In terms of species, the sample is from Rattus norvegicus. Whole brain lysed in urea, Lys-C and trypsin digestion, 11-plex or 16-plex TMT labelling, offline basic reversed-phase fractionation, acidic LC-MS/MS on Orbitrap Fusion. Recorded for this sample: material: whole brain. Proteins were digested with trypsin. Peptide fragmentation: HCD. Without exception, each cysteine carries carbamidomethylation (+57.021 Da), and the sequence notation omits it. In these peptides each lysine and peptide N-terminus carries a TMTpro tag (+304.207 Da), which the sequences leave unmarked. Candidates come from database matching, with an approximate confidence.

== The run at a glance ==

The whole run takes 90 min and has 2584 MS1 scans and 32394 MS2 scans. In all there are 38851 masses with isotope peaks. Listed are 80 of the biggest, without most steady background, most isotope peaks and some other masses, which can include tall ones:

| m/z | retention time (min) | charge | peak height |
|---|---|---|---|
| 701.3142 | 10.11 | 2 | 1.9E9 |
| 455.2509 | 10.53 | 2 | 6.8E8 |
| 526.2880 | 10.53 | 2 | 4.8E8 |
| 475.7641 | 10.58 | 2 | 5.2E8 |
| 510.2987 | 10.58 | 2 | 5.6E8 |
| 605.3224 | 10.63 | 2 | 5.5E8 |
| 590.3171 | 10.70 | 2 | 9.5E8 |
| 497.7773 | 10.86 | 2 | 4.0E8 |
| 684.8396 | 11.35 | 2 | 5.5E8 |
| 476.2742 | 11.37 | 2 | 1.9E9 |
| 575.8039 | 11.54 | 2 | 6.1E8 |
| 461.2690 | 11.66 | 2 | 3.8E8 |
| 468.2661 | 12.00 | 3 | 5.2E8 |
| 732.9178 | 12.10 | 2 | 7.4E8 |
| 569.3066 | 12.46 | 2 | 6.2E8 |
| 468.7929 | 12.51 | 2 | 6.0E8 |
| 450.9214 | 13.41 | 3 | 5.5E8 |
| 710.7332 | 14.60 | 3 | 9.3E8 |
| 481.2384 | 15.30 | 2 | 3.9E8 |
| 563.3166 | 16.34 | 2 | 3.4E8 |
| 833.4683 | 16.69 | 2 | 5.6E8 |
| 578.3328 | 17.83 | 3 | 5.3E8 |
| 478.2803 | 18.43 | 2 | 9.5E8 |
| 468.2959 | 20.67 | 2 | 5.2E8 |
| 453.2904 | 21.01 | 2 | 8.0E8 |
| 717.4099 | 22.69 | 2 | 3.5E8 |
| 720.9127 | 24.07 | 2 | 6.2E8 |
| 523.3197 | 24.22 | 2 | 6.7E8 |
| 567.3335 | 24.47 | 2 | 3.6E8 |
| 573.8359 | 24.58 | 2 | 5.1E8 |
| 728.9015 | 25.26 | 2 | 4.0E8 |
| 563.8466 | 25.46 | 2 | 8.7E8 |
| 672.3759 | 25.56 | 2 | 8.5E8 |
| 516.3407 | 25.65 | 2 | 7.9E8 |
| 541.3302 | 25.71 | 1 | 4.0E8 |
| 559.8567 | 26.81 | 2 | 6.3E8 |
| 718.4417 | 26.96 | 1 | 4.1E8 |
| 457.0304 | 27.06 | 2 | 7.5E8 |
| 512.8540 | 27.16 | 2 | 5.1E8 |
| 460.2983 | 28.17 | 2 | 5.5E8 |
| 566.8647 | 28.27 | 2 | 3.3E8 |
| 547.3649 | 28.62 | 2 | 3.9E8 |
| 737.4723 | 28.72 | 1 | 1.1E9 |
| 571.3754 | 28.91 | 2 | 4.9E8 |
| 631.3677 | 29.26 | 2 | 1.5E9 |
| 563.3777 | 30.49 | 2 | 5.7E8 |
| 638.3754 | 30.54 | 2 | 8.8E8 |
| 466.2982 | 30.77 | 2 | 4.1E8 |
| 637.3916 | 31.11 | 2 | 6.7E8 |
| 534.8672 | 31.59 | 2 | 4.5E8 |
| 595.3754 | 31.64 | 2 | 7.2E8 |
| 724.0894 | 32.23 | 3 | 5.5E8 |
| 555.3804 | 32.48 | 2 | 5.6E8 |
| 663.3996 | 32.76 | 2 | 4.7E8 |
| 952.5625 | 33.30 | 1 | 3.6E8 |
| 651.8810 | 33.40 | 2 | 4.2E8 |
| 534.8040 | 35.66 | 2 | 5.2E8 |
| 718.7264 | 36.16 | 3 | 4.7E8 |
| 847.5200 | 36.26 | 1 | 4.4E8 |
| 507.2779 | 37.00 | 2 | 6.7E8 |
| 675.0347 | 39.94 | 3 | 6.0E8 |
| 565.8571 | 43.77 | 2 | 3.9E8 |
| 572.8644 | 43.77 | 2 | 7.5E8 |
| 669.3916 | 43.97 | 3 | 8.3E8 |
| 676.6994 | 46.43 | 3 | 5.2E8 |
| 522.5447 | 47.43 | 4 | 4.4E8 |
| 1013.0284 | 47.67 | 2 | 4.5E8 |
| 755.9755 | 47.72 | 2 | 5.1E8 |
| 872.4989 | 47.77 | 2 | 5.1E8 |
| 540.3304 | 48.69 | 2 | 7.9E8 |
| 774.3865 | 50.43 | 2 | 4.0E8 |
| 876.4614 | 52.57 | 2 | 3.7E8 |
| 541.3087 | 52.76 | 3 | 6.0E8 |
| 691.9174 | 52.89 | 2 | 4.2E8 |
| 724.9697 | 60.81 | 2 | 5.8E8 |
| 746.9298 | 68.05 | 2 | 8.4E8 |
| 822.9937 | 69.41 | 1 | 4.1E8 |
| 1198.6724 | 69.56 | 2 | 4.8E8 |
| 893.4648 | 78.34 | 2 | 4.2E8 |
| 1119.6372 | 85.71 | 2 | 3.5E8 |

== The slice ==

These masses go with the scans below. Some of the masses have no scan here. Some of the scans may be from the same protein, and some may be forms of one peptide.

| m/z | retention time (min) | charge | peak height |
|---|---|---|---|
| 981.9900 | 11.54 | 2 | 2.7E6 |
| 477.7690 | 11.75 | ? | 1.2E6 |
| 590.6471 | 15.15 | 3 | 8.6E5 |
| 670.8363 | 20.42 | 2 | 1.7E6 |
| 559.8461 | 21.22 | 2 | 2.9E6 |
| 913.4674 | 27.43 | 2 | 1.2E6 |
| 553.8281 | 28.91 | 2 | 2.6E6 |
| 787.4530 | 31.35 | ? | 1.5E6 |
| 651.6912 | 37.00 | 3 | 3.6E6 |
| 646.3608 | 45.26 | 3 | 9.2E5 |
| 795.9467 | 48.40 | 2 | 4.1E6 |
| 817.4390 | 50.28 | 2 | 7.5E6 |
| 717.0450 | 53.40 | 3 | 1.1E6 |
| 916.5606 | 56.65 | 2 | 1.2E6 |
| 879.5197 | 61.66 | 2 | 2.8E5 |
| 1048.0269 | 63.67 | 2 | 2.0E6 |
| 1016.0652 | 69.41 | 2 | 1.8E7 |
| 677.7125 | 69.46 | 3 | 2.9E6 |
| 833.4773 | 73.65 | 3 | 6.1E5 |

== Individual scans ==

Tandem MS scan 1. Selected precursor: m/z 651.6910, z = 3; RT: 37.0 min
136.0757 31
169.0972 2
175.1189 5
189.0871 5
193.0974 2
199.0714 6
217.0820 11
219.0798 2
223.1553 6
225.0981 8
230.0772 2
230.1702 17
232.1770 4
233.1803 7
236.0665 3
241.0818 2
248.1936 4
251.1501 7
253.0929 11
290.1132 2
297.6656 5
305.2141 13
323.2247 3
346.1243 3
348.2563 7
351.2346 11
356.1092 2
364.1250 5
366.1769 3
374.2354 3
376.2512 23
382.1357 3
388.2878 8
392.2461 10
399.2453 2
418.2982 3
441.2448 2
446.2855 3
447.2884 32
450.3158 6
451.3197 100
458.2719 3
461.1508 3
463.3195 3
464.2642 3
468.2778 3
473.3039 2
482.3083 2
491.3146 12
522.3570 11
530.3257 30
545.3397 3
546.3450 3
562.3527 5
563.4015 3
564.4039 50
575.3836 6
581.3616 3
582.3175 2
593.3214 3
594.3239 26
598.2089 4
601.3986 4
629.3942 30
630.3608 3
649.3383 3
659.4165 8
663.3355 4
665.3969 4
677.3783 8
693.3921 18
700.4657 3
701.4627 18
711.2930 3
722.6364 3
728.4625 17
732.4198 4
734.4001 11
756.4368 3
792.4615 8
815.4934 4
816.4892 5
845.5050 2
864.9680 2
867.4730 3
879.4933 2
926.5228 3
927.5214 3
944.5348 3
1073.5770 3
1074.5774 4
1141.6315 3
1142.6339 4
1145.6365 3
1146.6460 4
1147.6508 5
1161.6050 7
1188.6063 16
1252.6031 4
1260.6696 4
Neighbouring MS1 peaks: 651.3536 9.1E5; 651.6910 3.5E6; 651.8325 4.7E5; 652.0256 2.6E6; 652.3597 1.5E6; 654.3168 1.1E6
Peptide candidates: {"AAM[+15.9949]VVSEEDHLK": 0.99}
Source protein: Ryanodine receptor 2 (Ryr2, B0LPN4)
Interpreted peaks: y1 451.32; y2 564.40; b2 447.29; b4-CH4SO 629.39; b3-CH4SO 530.33; b3 594.32; b1 376.25; b4 693.39; y3 701.46; b5-CH4SO 728.46; b9-CH4SO 1188.61; whole tag 305.21; internal DH 253.09; internal SE 217.08; y3++ 351.23; internal DH-CO 225.10; b5 792.46; internal HL 251.15; a1 348.26; y7 1161.61; internal HL-CO 223.16; internal SE-H2O 199.07; internal EDH-H2O 364.13; internal SE-CO 189.09; y4 816.49; a4 665.40; b9 1252.60; b6-CH4SO 815.49; y8 1260.67; y6 1074.58; b7-CH4SO 944.53; internal SEE 346.12; internal DHL 366.18; internal EDH 382.14; y5-H2O 927.52; y5-H2O++ 464.26; internal SEED 461.15; b8-CH4SO 1073.58; parent-CH4SO+++ 630.36; internal AM[+15.9949] 219.08; b6 879.49

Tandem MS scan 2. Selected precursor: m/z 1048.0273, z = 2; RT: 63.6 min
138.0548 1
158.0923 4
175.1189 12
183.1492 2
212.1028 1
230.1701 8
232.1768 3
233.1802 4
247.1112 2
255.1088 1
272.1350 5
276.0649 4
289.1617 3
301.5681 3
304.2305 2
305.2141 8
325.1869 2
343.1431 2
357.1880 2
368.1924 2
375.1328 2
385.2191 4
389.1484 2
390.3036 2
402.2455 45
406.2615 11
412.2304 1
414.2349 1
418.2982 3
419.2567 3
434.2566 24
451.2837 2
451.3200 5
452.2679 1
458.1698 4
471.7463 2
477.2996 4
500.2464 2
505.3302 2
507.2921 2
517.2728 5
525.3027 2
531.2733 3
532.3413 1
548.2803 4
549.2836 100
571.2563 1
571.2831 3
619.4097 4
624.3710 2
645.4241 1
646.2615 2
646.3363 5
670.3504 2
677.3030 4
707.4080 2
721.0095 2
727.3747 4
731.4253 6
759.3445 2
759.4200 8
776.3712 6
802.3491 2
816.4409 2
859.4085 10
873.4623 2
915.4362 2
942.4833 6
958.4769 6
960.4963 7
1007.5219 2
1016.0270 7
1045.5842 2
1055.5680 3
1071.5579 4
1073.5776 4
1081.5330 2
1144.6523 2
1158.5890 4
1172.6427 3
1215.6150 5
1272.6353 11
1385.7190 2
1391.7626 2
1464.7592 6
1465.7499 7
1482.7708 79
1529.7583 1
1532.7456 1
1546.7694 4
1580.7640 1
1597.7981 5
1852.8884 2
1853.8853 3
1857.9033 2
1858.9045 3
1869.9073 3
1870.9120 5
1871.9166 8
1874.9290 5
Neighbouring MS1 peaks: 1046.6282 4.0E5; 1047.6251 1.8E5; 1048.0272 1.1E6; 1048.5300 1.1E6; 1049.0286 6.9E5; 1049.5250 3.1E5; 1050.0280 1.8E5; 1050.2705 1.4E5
Peptide candidates: {"EDPLGGSLVM[+15.9949]VCDINR": 0.99}
Source protein: 2-methoxy-6-polyprenyl-1,4-benzoquinol methylase, mitochondrial (Coq5, Q4G064)
Interpreted peaks: b2 549.28; y14-CH4SO 1482.77; y3 402.25; b1 434.26; y1 175.12; a1 406.26; y12-CH4SO 1272.64; y7-CH4SO 859.41; whole tag 305.21; b4 759.42; b7 960.50; parent-CH4SO++ 1016.03; a4 731.43; y6 776.37; b7-H2O 942.48; y8-CH4SO 958.48; y4 517.27; y2-NH3 272.14; y15-CH4SO 1597.80; b3 646.34; y11-CH4SO 1215.62; y14 1546.77; b8 1073.58; y5 677.30; y9-CH4SO 1071.56; y3-NH3 385.22; internal CD 276.06; y10-CH4SO 1158.59; y1-NH3 158.09; y2 289.16; b9 1172.64; b8-H2O 1055.57; b2-H2O 531.27; a8 1045.58; internal CDI 389.15; b5 816.44; internal PLGG 325.19; internal PLGGSL 525.30; b6 873.46; y6-NH3 759.34; internal VCD 375.13; a9 1144.65; y13-CH4SO 1385.72; y4-NH3 500.25; internal VM[+15.9949] 247.11

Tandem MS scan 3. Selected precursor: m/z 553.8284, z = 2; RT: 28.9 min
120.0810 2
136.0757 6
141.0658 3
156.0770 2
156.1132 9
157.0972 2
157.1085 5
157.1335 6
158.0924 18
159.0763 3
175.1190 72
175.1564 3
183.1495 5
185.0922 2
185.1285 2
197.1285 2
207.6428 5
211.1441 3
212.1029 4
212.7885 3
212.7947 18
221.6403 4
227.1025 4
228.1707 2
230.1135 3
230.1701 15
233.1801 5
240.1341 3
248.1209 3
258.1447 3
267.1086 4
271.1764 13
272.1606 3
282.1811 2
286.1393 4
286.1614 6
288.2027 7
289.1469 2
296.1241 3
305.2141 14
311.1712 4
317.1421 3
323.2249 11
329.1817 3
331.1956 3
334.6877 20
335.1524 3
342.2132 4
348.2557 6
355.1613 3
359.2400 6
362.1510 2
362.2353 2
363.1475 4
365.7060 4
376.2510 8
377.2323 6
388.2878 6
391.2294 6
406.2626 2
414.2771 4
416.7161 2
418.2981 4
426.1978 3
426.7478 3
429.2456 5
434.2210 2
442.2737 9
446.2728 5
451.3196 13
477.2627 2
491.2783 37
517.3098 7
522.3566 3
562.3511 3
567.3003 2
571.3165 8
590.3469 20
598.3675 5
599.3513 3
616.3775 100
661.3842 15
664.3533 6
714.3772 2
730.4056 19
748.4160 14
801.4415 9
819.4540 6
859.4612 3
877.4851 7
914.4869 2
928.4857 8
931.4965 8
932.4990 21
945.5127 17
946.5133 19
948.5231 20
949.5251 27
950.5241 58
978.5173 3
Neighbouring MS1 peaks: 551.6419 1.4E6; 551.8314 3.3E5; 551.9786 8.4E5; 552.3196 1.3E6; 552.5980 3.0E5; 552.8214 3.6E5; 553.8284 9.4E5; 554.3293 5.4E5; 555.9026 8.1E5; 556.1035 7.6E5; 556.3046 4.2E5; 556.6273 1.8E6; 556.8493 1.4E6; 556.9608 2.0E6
Peptide candidates: {"ADVASALR": 0.99}
Source protein: Autophagy-related protein 9A (Atg9a, Q5FWU3)
Interpreted peaks: y6 616.38; y1 175.12; b2 491.28; b3 590.35; b5-H2O 730.41; y1-NH3 158.09; b4 661.38; whole tag 305.21; b5 748.42; y2-NH3 271.18; b6-H2O 801.44; b1 376.25; y5 517.31; y2 288.20; y3 359.24; b6 819.45; a1 348.26; internal AL-CO 157.13; y1-H2O 157.11; y4 446.27; y4-NH3 429.25; y6-H2O 598.37; y3-NH3 342.21; internal ASA-H2O 212.10; internal DVA 286.14; internal VAS 258.14; internal SAL 272.16; a3 562.35; y6-NH3 599.35; internal AS-H2O 141.07; internal VAS-H2O 240.13; internal VASA 329.18; internal AS 159.08; internal ASA 230.11; y7-NH3 714.38; internal AL 185.13

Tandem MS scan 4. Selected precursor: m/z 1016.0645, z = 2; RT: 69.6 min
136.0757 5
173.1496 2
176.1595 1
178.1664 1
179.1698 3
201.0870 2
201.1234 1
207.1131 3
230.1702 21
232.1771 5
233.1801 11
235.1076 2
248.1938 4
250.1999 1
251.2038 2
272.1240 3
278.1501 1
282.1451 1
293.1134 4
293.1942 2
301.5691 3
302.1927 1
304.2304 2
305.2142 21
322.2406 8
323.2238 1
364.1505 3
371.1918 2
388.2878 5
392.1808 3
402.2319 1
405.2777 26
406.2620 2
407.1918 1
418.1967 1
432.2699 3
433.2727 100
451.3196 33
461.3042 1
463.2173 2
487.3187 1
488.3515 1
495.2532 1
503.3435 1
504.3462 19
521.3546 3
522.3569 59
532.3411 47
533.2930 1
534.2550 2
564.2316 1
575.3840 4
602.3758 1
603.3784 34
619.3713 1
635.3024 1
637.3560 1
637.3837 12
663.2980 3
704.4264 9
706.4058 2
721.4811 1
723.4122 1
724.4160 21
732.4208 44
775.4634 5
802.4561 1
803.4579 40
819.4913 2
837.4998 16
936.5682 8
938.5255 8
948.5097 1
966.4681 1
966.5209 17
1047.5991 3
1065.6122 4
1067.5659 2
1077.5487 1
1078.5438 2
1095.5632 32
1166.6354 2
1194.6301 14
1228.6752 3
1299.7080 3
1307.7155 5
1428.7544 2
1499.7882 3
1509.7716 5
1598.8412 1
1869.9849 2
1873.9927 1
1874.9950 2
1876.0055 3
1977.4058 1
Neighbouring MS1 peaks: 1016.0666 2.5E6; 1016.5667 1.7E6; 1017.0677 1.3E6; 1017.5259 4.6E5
Peptide candidates: {"QVAEAYEVLSDAK": 0.99}
Source protein: DnaJ heat shock protein family (Hsp40) member B6, pseudogene 10 (Dnajb6-ps10, A0A8I5ZVZ1)
Interpreted peaks: b1 433.27; y2 522.36; b2 532.34; b4 732.42; b5 803.46; b3 603.38; y1 451.32; b7 1095.56; a1 405.28; y4 724.42; whole tag 305.21; a2 504.35; b6 966.52; y5 837.50; b8 1194.63; y3 637.38; a4 704.43; y6 936.57; a6 938.53; b9 1307.72; b11 1509.77; Imm-Y 136.08; a5 775.46; y7 1065.61; internal YE 293.11; a3 575.38; y8 1228.68; internal EAY 364.15; y11 1499.79; internal AEA 272.12; internal YEV 392.18; y7-H2O 1047.60; internal AY-CO 207.11; y9 1299.71; internal AE 201.09; a7 1067.57; y4-H2O 706.41; internal AY 235.11; internal AYEV 463.22; internal VAEA 371.19; b7-NH3 1078.54; y10 1428.75; y5-H2O 819.49; a8 1166.64; internal LS 201.12; y3-H2O 619.37; b6-H2O 948.51; b7-H2O 1077.55

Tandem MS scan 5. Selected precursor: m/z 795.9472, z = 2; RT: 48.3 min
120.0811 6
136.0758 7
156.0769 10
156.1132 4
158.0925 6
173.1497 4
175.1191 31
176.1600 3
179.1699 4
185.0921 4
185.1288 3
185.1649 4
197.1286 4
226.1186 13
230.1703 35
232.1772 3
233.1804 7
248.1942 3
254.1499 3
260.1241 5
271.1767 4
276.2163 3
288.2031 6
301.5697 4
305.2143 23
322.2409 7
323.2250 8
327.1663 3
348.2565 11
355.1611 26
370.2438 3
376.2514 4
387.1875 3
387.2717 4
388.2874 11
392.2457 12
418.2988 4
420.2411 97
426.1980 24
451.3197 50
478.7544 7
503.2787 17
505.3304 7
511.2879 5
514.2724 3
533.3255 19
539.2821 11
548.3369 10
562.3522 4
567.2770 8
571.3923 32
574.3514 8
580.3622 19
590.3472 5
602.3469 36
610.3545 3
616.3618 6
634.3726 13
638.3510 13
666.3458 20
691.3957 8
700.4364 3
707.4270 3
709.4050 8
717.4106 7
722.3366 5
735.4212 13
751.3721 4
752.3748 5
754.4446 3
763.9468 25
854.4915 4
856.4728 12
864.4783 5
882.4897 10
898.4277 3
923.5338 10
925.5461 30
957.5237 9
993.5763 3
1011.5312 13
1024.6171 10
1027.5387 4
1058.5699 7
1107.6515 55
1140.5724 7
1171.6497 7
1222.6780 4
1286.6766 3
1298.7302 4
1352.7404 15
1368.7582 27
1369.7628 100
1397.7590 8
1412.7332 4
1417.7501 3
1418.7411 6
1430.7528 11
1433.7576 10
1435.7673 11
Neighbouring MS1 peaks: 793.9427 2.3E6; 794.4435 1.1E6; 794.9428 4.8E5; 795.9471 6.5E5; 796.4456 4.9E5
Peptide candidates: {"DLTTFEEK": 0.99}
Source protein: Guanine nucleotide exchange factor DBS (Mcf2l, Q63406)
Interpreted peaks: b1 420.24; y1 451.32; whole tag 305.21; b2 533.33; y2 580.36; b3 634.37; b6 1011.53; b4 735.42; a1 392.25; y4 856.47; b5 882.49; y5 957.52; y3-H2O 691.40; y3 709.41; b4-H2O 717.41; y7 1171.65; y6 1058.57; a2 505.33; b7 1140.57; b3-H2O 616.36; Imm-F 120.08; b5-H2O 864.48; y2-H2O 562.35; a5 854.49; a4 707.43

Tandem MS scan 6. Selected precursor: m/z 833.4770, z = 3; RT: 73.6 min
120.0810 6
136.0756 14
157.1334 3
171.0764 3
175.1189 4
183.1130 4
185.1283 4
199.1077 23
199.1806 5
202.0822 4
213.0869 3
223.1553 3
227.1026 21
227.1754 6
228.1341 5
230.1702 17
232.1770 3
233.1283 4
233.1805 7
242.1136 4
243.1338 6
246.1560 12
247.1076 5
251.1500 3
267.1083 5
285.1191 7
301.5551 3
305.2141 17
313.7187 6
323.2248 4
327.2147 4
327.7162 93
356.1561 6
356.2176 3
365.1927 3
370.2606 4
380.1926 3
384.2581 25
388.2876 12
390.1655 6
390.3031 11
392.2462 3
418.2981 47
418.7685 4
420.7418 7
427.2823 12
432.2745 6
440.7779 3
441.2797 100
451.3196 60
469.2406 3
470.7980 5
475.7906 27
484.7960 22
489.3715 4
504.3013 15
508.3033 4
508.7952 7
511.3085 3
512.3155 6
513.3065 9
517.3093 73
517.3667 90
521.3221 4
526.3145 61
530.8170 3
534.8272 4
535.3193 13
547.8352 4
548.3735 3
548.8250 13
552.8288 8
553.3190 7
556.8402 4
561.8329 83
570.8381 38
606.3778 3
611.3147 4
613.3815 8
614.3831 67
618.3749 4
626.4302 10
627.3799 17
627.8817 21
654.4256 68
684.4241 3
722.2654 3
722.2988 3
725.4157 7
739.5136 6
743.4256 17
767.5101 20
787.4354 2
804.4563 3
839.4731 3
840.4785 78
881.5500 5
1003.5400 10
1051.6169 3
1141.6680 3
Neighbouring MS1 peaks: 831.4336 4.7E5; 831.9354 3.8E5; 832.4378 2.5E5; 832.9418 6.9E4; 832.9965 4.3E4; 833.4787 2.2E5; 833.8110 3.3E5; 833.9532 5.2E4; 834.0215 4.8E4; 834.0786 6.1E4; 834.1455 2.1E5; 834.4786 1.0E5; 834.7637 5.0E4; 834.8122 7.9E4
Peptide candidates: {"LVHINSTALLEYPEYK": 0.99}
Source protein: FAST kinase domain-containing protein 4 (Tbrg4, Q5M9G9)
Interpreted peaks: b5++ 441.28; b3++ 327.72; b2 517.37; b8-H2O++ 561.83; y4 840.48; b3 654.43; y2 614.38; b7-H2O++ 526.31; y1 451.32; b1 418.30; b8++ 570.84; b6-H2O++ 475.79; b4++ 384.26; internal PE-CO 199.11; b6++ 484.80; b9++ 13C 627.88; internal PE 227.10; b4 767.51; whole tag 305.21; b9++ 627.38; y3 743.43; Imm-Y 136.08; b7++ 535.32; a1 390.30; a3 626.43; y5 1003.54; y4++ 420.74; y3-H2O 725.42; internal EYP 390.17; b5-H2O++ 432.27; a4 739.51; internal LE 243.13; internal LL 227.18; internal IN 228.13; b5 881.55; internal LL-CO 199.18; b9-H2O++ 618.37; internal NS 202.08; a2 489.37; internal AL 185.13; internal HI-CO 223.16; internal LLE 356.22; internal AL-CO 157.13; internal HI 251.15; internal HIN 365.19; b7-H2O 1051.62

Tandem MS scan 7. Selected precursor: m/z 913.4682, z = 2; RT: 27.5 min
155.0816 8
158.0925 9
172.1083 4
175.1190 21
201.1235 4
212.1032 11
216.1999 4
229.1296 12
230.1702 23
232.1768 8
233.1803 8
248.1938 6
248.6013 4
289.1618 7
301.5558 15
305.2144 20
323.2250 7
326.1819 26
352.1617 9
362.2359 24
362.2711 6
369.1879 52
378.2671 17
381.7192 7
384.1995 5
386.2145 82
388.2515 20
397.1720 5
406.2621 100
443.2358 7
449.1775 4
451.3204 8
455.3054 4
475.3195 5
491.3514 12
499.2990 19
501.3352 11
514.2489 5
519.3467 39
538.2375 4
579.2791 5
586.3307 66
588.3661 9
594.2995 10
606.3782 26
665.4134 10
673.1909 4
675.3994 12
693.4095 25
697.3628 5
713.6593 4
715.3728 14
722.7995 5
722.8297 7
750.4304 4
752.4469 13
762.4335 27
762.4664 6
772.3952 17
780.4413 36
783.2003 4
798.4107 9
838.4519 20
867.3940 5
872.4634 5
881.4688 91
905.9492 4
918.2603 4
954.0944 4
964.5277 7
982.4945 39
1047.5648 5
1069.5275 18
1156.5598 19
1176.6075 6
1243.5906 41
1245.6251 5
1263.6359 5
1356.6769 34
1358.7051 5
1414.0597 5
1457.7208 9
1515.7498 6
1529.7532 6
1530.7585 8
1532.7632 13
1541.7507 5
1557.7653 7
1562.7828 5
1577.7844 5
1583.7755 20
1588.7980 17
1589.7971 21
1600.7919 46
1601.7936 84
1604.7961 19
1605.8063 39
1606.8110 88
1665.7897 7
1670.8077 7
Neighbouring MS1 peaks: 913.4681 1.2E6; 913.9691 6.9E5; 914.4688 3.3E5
Peptide candidates: {"TISSSPSM[+15.9949]ESLPGGR": 0.99}
Source protein: TBC1 domain family member 5 (Tbc1d5, A0A0G2K712)
Interpreted peaks: b1 406.26; parent-CH4SO++ 881.47; y4 386.21; y6 586.33; y4-NH3 369.19; y13-CH4SO 1243.59; b2 519.35; y10-CH4SO 982.49; b5 780.44; y14-CH4SO 1356.68; b5-H2O 762.43; b3 606.38; b4 693.41; y1 175.12; whole tag 305.21; y12-CH4SO 1156.56; y5 499.30; y11-CH4SO 1069.53; a1 378.27; y7 715.37; a5 752.45; a2 491.35; b4-H2O 675.40; internal PGG 212.10; b2-H2O 501.34; a4 665.41; b3-H2O 588.37; y1-NH3 158.09; y8-CH4SO 798.41; b7 964.53; y3 289.16; b9-CH4SO 1176.61; b10-CH4SO 1263.64; b8-CH4SO 1047.56; y7-H2O 697.36

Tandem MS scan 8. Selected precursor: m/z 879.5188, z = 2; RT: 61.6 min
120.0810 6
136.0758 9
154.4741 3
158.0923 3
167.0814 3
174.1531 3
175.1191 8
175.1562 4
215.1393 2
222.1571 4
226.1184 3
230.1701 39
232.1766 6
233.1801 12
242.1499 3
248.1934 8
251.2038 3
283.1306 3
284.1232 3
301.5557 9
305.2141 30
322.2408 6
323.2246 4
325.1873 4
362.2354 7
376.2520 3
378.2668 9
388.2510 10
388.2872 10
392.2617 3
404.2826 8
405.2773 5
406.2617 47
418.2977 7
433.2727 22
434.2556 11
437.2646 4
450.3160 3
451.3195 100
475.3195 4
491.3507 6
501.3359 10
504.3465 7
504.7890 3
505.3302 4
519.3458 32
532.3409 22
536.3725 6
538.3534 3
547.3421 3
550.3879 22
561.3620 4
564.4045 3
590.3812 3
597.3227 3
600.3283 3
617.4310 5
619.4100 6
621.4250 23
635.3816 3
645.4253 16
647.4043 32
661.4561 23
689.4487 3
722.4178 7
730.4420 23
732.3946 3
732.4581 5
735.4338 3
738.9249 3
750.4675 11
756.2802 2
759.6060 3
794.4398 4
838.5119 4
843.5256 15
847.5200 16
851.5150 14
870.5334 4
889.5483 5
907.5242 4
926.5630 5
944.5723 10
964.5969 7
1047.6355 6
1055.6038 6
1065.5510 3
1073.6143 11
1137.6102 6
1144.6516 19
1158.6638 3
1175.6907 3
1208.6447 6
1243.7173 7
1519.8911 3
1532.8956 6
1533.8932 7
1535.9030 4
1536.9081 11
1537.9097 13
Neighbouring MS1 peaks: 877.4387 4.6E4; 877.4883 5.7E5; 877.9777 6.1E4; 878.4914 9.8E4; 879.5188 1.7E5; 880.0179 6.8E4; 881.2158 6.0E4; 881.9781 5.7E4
Peptide candidates: {"TIQM[+15.9949]LTEAVK": 0.99}
Source protein: Ryanodine receptor 2 (Ryr2, B0LPN4)
Interpreted peaks: y1 451.32; b1 406.26; b2 519.35; b3 647.40; whole tag 305.21; b4-CH4SO 730.44; y3 621.43; y2 550.39; b8-CH4SO 1144.65; parent-CH4SO++ 847.52; b5-CH4SO 843.53; y5 851.52; y4 750.47; b7-CH4SO 1073.61; b2-H2O 501.34; b6-CH4SO 944.57; a1 378.27; y6 964.60; b9-CH4SO 1243.72; a2 491.35; b8 1208.64; y7-CH4SO 1047.64; b7 1137.61; a3 619.41; y4-H2O 732.46; b5 907.52; b4 794.44; y8-CH4SO 1175.69

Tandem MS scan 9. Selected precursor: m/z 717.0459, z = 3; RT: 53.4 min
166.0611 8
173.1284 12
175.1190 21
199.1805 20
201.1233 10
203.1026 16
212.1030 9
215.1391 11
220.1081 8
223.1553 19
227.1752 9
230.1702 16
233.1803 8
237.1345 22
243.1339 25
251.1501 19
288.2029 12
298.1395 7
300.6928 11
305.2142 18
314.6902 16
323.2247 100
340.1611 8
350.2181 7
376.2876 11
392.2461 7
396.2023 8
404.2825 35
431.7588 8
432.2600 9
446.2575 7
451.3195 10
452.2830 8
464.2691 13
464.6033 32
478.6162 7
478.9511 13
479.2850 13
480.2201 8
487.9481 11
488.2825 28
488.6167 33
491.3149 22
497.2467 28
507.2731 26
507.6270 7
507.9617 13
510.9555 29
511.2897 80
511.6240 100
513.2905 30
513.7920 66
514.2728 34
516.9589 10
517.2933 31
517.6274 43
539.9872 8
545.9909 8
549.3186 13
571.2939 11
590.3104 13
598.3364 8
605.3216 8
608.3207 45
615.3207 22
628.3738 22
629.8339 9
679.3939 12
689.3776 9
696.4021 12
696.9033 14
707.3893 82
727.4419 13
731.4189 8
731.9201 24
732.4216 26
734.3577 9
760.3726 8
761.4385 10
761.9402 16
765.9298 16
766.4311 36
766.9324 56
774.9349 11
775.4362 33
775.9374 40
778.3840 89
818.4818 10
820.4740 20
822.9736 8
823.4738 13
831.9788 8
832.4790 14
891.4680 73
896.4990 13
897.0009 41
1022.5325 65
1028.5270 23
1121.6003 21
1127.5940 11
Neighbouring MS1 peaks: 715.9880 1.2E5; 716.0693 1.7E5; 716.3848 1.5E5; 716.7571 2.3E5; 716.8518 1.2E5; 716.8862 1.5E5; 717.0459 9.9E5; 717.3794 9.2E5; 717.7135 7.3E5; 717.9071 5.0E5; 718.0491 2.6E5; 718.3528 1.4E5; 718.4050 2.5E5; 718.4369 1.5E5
Peptide candidates: {"SDTVLSDVHLYTPNQR": 0.99}
Source protein: Methyltransferase 22, Kin17 lysine (Mettl22, D3Z9R2)
Interpreted peaks: y6 778.38; b4 707.39; y7 891.47; b7 1022.53; b3 608.32; y4 514.27; y4-NH3 497.25; b2 507.27; y8 1028.53; y5 615.32; b8 1121.60; y1 175.12; b5 820.47; whole tag 305.21; b3-H2O 590.31; a4 679.39; y9 1127.59; b4-H2O 689.38; b9++ 629.83; y6-H2O 760.37; internal PNQ 340.16; internal VHL 350.22; b1 392.25

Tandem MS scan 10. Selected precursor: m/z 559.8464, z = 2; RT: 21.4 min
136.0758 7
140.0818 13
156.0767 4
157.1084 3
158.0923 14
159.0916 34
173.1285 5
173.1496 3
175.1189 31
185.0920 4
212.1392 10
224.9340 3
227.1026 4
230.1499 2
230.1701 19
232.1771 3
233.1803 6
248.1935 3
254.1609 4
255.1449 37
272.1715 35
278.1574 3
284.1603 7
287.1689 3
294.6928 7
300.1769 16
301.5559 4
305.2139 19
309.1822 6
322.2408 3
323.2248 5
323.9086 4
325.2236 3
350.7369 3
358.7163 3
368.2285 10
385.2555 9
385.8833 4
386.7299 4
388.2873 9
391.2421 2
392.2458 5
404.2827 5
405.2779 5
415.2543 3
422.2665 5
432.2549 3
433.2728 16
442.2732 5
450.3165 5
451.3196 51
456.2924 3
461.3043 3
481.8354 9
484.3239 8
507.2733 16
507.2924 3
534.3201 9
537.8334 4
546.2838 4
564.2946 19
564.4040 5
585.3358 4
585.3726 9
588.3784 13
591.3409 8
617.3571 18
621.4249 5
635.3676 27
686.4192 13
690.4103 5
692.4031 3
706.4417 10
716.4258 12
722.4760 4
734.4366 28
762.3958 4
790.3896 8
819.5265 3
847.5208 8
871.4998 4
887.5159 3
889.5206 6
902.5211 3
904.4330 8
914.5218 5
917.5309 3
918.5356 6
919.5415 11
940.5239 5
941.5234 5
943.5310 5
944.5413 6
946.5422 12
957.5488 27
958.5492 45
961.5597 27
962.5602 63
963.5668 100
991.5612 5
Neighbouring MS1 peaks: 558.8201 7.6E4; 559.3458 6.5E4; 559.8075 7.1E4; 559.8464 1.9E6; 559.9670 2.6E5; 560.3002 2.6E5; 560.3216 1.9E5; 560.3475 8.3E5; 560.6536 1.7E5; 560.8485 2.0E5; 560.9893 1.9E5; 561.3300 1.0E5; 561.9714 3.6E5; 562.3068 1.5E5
Peptide candidates: {"QTTVLPR": 0.99}
Source protein: MAP7 domain-containing protein 2 (Map7d2, D4A4L4)
Interpreted peaks: y2-NH3 255.14; y2 272.17; y1 175.12; b4 734.44; b3 635.37; whole tag 305.21; b3-H2O 617.36; b1 433.27; y1-NH3 158.09; y6 686.42; b4-H2O 716.43; y3-NH3 368.23; a4 706.44; y3 385.26; b2 534.32; y5 585.37; b5 847.52; y4 484.32; a1 405.28; y2-H2O 254.16; a5 819.53; y1-H2O 157.11; internal TTVL 415.25

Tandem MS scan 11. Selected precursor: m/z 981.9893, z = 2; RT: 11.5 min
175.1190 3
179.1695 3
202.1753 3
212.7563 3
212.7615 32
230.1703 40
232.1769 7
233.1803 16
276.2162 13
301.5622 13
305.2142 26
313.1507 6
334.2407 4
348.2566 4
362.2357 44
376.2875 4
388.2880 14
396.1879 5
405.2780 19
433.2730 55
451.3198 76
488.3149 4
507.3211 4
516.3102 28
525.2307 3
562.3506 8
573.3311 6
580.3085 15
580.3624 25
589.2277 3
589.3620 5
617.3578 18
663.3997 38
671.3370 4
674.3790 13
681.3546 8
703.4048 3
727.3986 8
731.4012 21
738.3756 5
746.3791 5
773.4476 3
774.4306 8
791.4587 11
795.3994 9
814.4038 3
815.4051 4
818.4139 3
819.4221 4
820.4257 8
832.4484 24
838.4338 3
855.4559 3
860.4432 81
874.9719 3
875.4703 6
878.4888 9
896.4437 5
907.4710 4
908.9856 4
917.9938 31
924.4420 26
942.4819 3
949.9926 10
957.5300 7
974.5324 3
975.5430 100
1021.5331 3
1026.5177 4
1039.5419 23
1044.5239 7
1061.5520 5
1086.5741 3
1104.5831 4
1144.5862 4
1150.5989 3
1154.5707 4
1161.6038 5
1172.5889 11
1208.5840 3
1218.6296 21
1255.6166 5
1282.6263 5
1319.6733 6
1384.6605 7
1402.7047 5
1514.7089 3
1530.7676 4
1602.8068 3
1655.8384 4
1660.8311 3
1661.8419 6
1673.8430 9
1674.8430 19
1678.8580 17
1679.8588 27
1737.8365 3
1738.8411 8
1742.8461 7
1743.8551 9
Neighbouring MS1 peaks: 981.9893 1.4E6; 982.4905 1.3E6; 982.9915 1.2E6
Peptide candidates: {"GAM[+15.9949]TGGEPSQM[+15.9949]EK": 0.99}
Source protein: MAP7 domain-containing protein 2 (Map7d2, D4A4L4)
Interpreted peaks: y6-CH4SO 975.54; b7-CH4SO 860.44; y1 451.32; b2 433.27; b1 362.24; y3-CH4SO 663.40; b3-CH4SO 516.31; whole tag 305.21; b7 924.44; y2 580.36; y6 1039.54; b6-CH4SO 731.40; y9-CH4SO 1218.63; a2 405.28; b4-CH4SO 617.36; b3 580.31; b5-CH4SO 674.38; b10-CH4SO 1172.59; y4-CH4SO 791.46; parent-CH4SO++ 949.99; y5-CH4SO 878.49; b6 795.40; b4 681.35; y3 727.40; y2-H2O 562.35; b9-CH4SO 1044.52; internal PSQ 313.15; y10-CH4SO 1319.67; b5 738.38; y9 1282.63; y8-CH4SO 1161.60; a7 896.44; y7-CH4SO 1104.58; a1 334.24; y5 942.48; y4-NH3 838.43; y6-H2O 1021.53; internal PSQM[+15.9949]E 589.23; y8-NH3 1208.58; y4 855.46

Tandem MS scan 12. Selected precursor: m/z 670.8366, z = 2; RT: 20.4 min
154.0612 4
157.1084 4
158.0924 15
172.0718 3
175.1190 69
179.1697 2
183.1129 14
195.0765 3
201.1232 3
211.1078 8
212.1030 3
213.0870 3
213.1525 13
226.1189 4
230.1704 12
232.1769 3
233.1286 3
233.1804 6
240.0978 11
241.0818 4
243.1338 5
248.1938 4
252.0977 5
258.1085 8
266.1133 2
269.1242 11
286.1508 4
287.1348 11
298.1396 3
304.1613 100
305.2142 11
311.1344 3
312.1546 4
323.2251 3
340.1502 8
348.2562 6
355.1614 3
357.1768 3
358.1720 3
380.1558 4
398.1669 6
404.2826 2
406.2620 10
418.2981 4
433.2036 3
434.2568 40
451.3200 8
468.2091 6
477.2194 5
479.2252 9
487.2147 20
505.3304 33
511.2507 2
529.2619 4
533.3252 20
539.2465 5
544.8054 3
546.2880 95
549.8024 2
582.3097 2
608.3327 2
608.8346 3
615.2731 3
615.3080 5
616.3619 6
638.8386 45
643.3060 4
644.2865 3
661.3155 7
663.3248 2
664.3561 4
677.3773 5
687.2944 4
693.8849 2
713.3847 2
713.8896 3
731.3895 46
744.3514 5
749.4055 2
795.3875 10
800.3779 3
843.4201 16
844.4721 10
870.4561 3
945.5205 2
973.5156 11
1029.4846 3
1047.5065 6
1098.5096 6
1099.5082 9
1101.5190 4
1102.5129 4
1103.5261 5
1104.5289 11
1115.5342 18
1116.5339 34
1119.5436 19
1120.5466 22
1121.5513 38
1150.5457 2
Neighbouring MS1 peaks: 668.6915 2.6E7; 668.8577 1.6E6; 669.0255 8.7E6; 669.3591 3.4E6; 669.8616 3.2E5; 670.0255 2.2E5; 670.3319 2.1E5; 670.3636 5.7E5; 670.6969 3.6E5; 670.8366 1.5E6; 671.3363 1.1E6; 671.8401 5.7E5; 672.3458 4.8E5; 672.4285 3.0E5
Peptide candidates: {"EVM[+15.9949]DLEER": 0.99}
Source protein: Mitogen-activated protein kinase 8 (Mapk8, P49185)
Interpreted peaks: y2 304.16; y4 546.29; y1 175.12; b4-CH4SO 731.39; parent-CH4SO++ 638.84; b1 434.26; a2 505.33; b2 533.33; y7-CH4SO 843.42; y1-NH3 158.09; b6-CH4SO 973.52; y2-NH3 287.13; whole tag 305.21; b5-CH4SO 844.47; b4 795.39; a1 406.26; y5 661.32; b3-CH4SO 616.36; internal LE 243.13; y6-CH4SO 744.35; y4-NH3 529.26; y2-H2O 286.15; y1-H2O 157.11; y5-H2O 643.31; y5-NH3 644.29; y3 433.20

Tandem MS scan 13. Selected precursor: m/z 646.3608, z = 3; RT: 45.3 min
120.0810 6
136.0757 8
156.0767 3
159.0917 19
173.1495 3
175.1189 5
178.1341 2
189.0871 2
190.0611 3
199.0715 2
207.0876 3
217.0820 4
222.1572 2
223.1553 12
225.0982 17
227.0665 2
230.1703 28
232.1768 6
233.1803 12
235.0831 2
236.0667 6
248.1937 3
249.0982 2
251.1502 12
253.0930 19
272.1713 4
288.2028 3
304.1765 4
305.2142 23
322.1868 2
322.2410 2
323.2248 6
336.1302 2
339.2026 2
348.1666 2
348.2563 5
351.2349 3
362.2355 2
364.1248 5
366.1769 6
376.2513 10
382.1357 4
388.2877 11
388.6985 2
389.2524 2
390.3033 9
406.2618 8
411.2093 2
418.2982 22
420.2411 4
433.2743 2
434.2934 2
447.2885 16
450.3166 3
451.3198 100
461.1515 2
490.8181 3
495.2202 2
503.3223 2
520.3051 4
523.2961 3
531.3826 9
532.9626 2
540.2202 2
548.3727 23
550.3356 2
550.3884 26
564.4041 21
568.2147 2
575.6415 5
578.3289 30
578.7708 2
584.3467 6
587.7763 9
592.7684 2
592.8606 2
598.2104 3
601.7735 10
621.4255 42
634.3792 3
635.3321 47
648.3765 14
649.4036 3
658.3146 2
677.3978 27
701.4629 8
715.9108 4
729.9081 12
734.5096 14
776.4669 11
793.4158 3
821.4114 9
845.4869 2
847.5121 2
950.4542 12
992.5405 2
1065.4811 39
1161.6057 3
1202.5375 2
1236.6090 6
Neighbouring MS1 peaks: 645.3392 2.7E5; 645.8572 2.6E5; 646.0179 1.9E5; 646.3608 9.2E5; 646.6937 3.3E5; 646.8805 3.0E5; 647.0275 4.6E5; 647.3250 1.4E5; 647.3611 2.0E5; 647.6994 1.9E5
Compared with scan 1, the neutral mass is about 15.99 Da lighter. The peaks in common include that scan's b1, b2, y1, y2, y3, y3++ and y7. Moved by the same mass: that scan's b3 to 578.33, b4 to 677.40, b5 to 776.47, b9 to 1236.61.
Peptide candidates: {"AAMVVSEEDHLK": 0.99}
Source protein: Ryanodine receptor 2 (Ryr2, B0LPN4)
Interpreted peaks: y1 451.32; b3 578.33; b4 677.40; whole tag 305.21; y2 564.40; b2 447.29; b5 776.47; b1 376.25; y3 701.46; internal DHL 366.18; b9 1236.61; a1 348.26; internal EDH-H2O 364.12; internal EDH 382.14; a4 649.40; y3++ 351.23; y7 1161.61; a3 550.34; internal SEED 461.15; b7 992.54; internal EDHL 495.22; b6-H2O 845.49; y1-NH3 434.29

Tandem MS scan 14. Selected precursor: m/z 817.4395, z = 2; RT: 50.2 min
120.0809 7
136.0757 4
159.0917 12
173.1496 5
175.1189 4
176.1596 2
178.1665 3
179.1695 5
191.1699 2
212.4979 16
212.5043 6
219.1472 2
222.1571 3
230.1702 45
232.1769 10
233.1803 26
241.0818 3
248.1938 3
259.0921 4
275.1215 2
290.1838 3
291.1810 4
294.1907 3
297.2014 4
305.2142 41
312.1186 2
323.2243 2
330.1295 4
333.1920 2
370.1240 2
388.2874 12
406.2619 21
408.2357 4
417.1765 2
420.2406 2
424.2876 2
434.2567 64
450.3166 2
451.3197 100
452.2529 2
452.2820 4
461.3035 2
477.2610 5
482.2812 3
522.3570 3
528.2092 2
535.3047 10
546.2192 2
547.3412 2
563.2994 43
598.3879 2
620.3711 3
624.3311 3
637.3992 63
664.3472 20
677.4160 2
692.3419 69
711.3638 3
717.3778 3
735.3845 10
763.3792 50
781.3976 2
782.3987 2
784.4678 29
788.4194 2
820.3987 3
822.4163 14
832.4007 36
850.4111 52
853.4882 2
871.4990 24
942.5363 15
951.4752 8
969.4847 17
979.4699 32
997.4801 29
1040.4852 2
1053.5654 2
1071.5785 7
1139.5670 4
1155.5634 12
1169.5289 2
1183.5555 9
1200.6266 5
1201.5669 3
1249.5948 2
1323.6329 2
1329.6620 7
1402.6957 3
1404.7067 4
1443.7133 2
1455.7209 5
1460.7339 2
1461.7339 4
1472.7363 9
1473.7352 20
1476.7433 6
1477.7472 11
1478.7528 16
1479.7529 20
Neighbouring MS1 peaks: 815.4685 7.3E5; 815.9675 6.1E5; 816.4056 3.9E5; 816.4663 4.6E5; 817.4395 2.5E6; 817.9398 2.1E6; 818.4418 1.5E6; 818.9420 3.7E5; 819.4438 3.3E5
Peptide candidates: {"EEEASFWK": 0.99}
Source protein: Similar to human chromosome 1 open reading frame 198 (C19h1orf198, D3ZY47)
Interpreted peaks: y1 451.32; b3 692.34; b1 434.26; y2 637.40; b5 850.41; b4 763.38; b2 563.30; whole tag 305.21; b5-H2O 832.40; b6-H2O 979.47; y3 784.47; b6 997.48; y4 871.50; a1 406.26; a3 664.35; a6 969.48; y5 942.54; a5 822.42; Imm-W 159.09; a7 1155.56; a4 735.38; a2 535.30; b7 1183.56; Imm-F 120.08; y6 1071.58; y7 1200.63; internal EE 259.09; internal EEA 330.13; internal EE-H2O 241.08; y2-NH3 620.37; y6-H2O 1053.57; y4-H2O 853.49; internal EEA-H2O 312.12

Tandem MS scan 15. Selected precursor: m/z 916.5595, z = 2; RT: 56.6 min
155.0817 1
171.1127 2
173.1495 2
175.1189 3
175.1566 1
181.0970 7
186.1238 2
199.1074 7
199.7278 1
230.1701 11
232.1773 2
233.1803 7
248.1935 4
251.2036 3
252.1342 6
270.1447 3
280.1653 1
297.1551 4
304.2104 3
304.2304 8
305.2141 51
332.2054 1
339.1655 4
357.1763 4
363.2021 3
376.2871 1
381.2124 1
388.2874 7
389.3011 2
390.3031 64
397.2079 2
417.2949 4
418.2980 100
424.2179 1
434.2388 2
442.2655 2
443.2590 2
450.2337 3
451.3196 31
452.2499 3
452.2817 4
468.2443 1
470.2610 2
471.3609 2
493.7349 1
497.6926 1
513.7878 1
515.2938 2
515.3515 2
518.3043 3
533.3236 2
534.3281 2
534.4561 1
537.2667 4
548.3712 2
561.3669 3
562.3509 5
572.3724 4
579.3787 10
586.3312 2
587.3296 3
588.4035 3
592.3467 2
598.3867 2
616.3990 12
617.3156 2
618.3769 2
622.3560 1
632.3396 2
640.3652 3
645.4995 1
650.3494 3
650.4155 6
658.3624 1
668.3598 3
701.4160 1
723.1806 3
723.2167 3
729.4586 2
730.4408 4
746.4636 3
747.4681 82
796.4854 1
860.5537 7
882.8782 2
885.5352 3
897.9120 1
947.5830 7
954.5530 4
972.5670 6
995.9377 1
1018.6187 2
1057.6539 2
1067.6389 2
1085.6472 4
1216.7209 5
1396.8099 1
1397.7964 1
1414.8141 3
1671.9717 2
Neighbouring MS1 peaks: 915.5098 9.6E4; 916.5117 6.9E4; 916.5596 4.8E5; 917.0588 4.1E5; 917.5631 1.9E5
Peptide candidates: {"LPTPTASLPAQK": 0.99}
Source protein: WW domain-containing adaptor with coiled-coil (Wac, A0ABZ3NNR9)
Interpreted peaks: b1 418.30; y4 747.47; a1 390.30; whole tag 305.21; y1 451.32; b3 616.40; y2 579.38; y5 860.55; internal PT-H2O 181.10; y6 947.58; internal PT 199.11; internal PTA-H2O 252.13; b7 972.57; y3 650.42; y9 1216.72; y2-NH3 562.35; y4-NH3 730.44; b7-H2O 954.55; internal PTAS 357.18; internal PAQ 297.16; b8 1085.65; y11 1414.81; y2-H2O 561.37; internal PTA 270.14; a3 588.40; b6 885.54; b8-H2O 1067.64; internal PT-CO 171.11; y7 1018.62; a8 1057.65; b3-H2O 598.39; b2 515.35; internal PTPT 397.21; y4-H2O 729.46; internal PTASL 470.26; y11-H2O 1396.81; b5-H2O 796.49; internal PTPTA 468.24; y11-NH3 1397.80

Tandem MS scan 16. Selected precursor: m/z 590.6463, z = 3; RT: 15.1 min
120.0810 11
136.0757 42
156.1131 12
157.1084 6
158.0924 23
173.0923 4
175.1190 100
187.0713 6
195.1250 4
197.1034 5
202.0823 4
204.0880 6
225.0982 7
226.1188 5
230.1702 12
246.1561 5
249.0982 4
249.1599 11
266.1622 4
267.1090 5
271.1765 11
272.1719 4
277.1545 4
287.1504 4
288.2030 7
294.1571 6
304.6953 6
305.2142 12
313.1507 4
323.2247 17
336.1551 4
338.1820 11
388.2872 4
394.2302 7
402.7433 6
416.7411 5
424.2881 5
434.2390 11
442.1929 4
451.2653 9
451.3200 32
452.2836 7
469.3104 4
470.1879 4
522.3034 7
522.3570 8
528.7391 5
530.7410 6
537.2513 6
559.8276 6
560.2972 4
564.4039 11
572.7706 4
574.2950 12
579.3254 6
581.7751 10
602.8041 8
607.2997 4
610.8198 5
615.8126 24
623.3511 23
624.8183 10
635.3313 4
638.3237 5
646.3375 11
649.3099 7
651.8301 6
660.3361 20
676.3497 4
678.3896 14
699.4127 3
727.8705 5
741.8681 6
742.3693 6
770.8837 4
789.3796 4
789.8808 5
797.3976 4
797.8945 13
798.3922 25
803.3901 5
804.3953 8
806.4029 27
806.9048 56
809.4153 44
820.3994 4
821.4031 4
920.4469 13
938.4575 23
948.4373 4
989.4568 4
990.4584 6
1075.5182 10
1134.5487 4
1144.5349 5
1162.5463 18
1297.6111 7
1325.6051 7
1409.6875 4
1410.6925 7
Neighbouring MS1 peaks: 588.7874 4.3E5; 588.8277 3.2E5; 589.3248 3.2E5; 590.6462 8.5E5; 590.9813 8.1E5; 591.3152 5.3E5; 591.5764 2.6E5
Peptide candidates: {"FRSHEGETAYIR": 0.99}
Source protein: Serine/arginine-rich splicing factor 1 (Srsf1, A0A8I6GMR8)
Interpreted peaks: y1 175.12; y7 809.42; Imm-Y 136.08; b8-H2O++ 615.81; y1-NH3 158.09; y5 623.35; y8 938.46; b9++ 660.34; y10 1162.55; b3-NH3 678.39; y8-H2O 920.45; whole tag 305.21; b7++ 574.30; y2-NH3 271.18; Imm-F 120.08; internal YI-CO 249.16; y3-NH3 434.24; b8++ 624.82; y10++ 581.78; y9 1075.52; y3 451.27; b1 452.28; y2 288.20; internal SH 225.10; y4 522.30; b10++ 13C 742.37; y1-H2O 157.11; b10++ 741.87; b9-NH3++ 651.83; b2++ 304.70; internal EG 187.07; internal HE 267.11; b4++ 416.74; y10-H2O 1144.53; internal SH-CO 197.10; a1 424.29; y10-H2O++ 572.77; internal YI 277.15; internal TA 173.09; internal TAY 336.16; internal HE-H2O 249.10

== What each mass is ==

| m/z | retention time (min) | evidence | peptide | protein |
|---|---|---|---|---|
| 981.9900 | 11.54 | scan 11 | GAM[+15.9949]TGGEPSQM[+15.9949]EK | Map7d2 |
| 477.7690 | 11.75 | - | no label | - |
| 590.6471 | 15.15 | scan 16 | FRSHEGETAYIR | Srsf1 |
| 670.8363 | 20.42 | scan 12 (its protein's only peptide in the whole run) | EVM[+15.9949]DLEER | Mapk8 (rests on one peptide) |
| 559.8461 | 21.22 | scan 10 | QTTVLPR | Map7d2 |
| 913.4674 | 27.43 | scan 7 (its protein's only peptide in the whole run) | TISSSPSM[+15.9949]ESLPGGR | Tbc1d5 (rests on one peptide) |
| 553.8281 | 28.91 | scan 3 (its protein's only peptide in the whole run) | ADVASALR | Atg9a (rests on one peptide) |
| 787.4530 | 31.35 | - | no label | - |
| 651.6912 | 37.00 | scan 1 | AAM[+15.9949]VVSEEDHLK | Ryr2 |
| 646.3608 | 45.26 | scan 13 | AAMVVSEEDHLK | Ryr2 |
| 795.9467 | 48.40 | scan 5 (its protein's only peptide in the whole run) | DLTTFEEK | Mcf2l (rests on one peptide) |
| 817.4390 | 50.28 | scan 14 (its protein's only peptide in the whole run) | EEEASFWK | C19h1orf198 (rests on one peptide) |
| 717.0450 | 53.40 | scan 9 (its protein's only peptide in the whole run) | SDTVLSDVHLYTPNQR | Mettl22 (rests on one peptide) |
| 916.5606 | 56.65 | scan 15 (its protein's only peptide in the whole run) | LPTPTASLPAQK | Wac (rests on one peptide) |
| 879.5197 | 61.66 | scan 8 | TIQM[+15.9949]LTEAVK | Ryr2 |
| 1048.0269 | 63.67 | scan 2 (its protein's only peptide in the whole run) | EDPLGGSLVM[+15.9949]VCDINR | Coq5 (rests on one peptide) |
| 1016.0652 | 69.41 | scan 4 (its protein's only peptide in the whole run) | QVAEAYEVLSDAK | Dnajb6-ps10 (rests on one peptide) |
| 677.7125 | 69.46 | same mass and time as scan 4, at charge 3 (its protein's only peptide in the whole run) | QVAEAYEVLSDAK | Dnajb6-ps10 (rests on one peptide) |
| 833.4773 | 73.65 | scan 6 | LVHINSTALLEYPEYK | Tbrg4 |

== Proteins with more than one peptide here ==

- Scans 1, 8 and 13: 2 peptides of Ryanodine receptor 2 (Ryr2, B0LPN4). These scans cover residues 1785-1794 and 3322-3333 of its 4955 residues.
- Scans 10 and 11: 2 peptides of MAP7 domain-containing protein 2 (Map7d2, D4A4L4). These scans cover residues 270-282 and 376-382 of its 763 residues.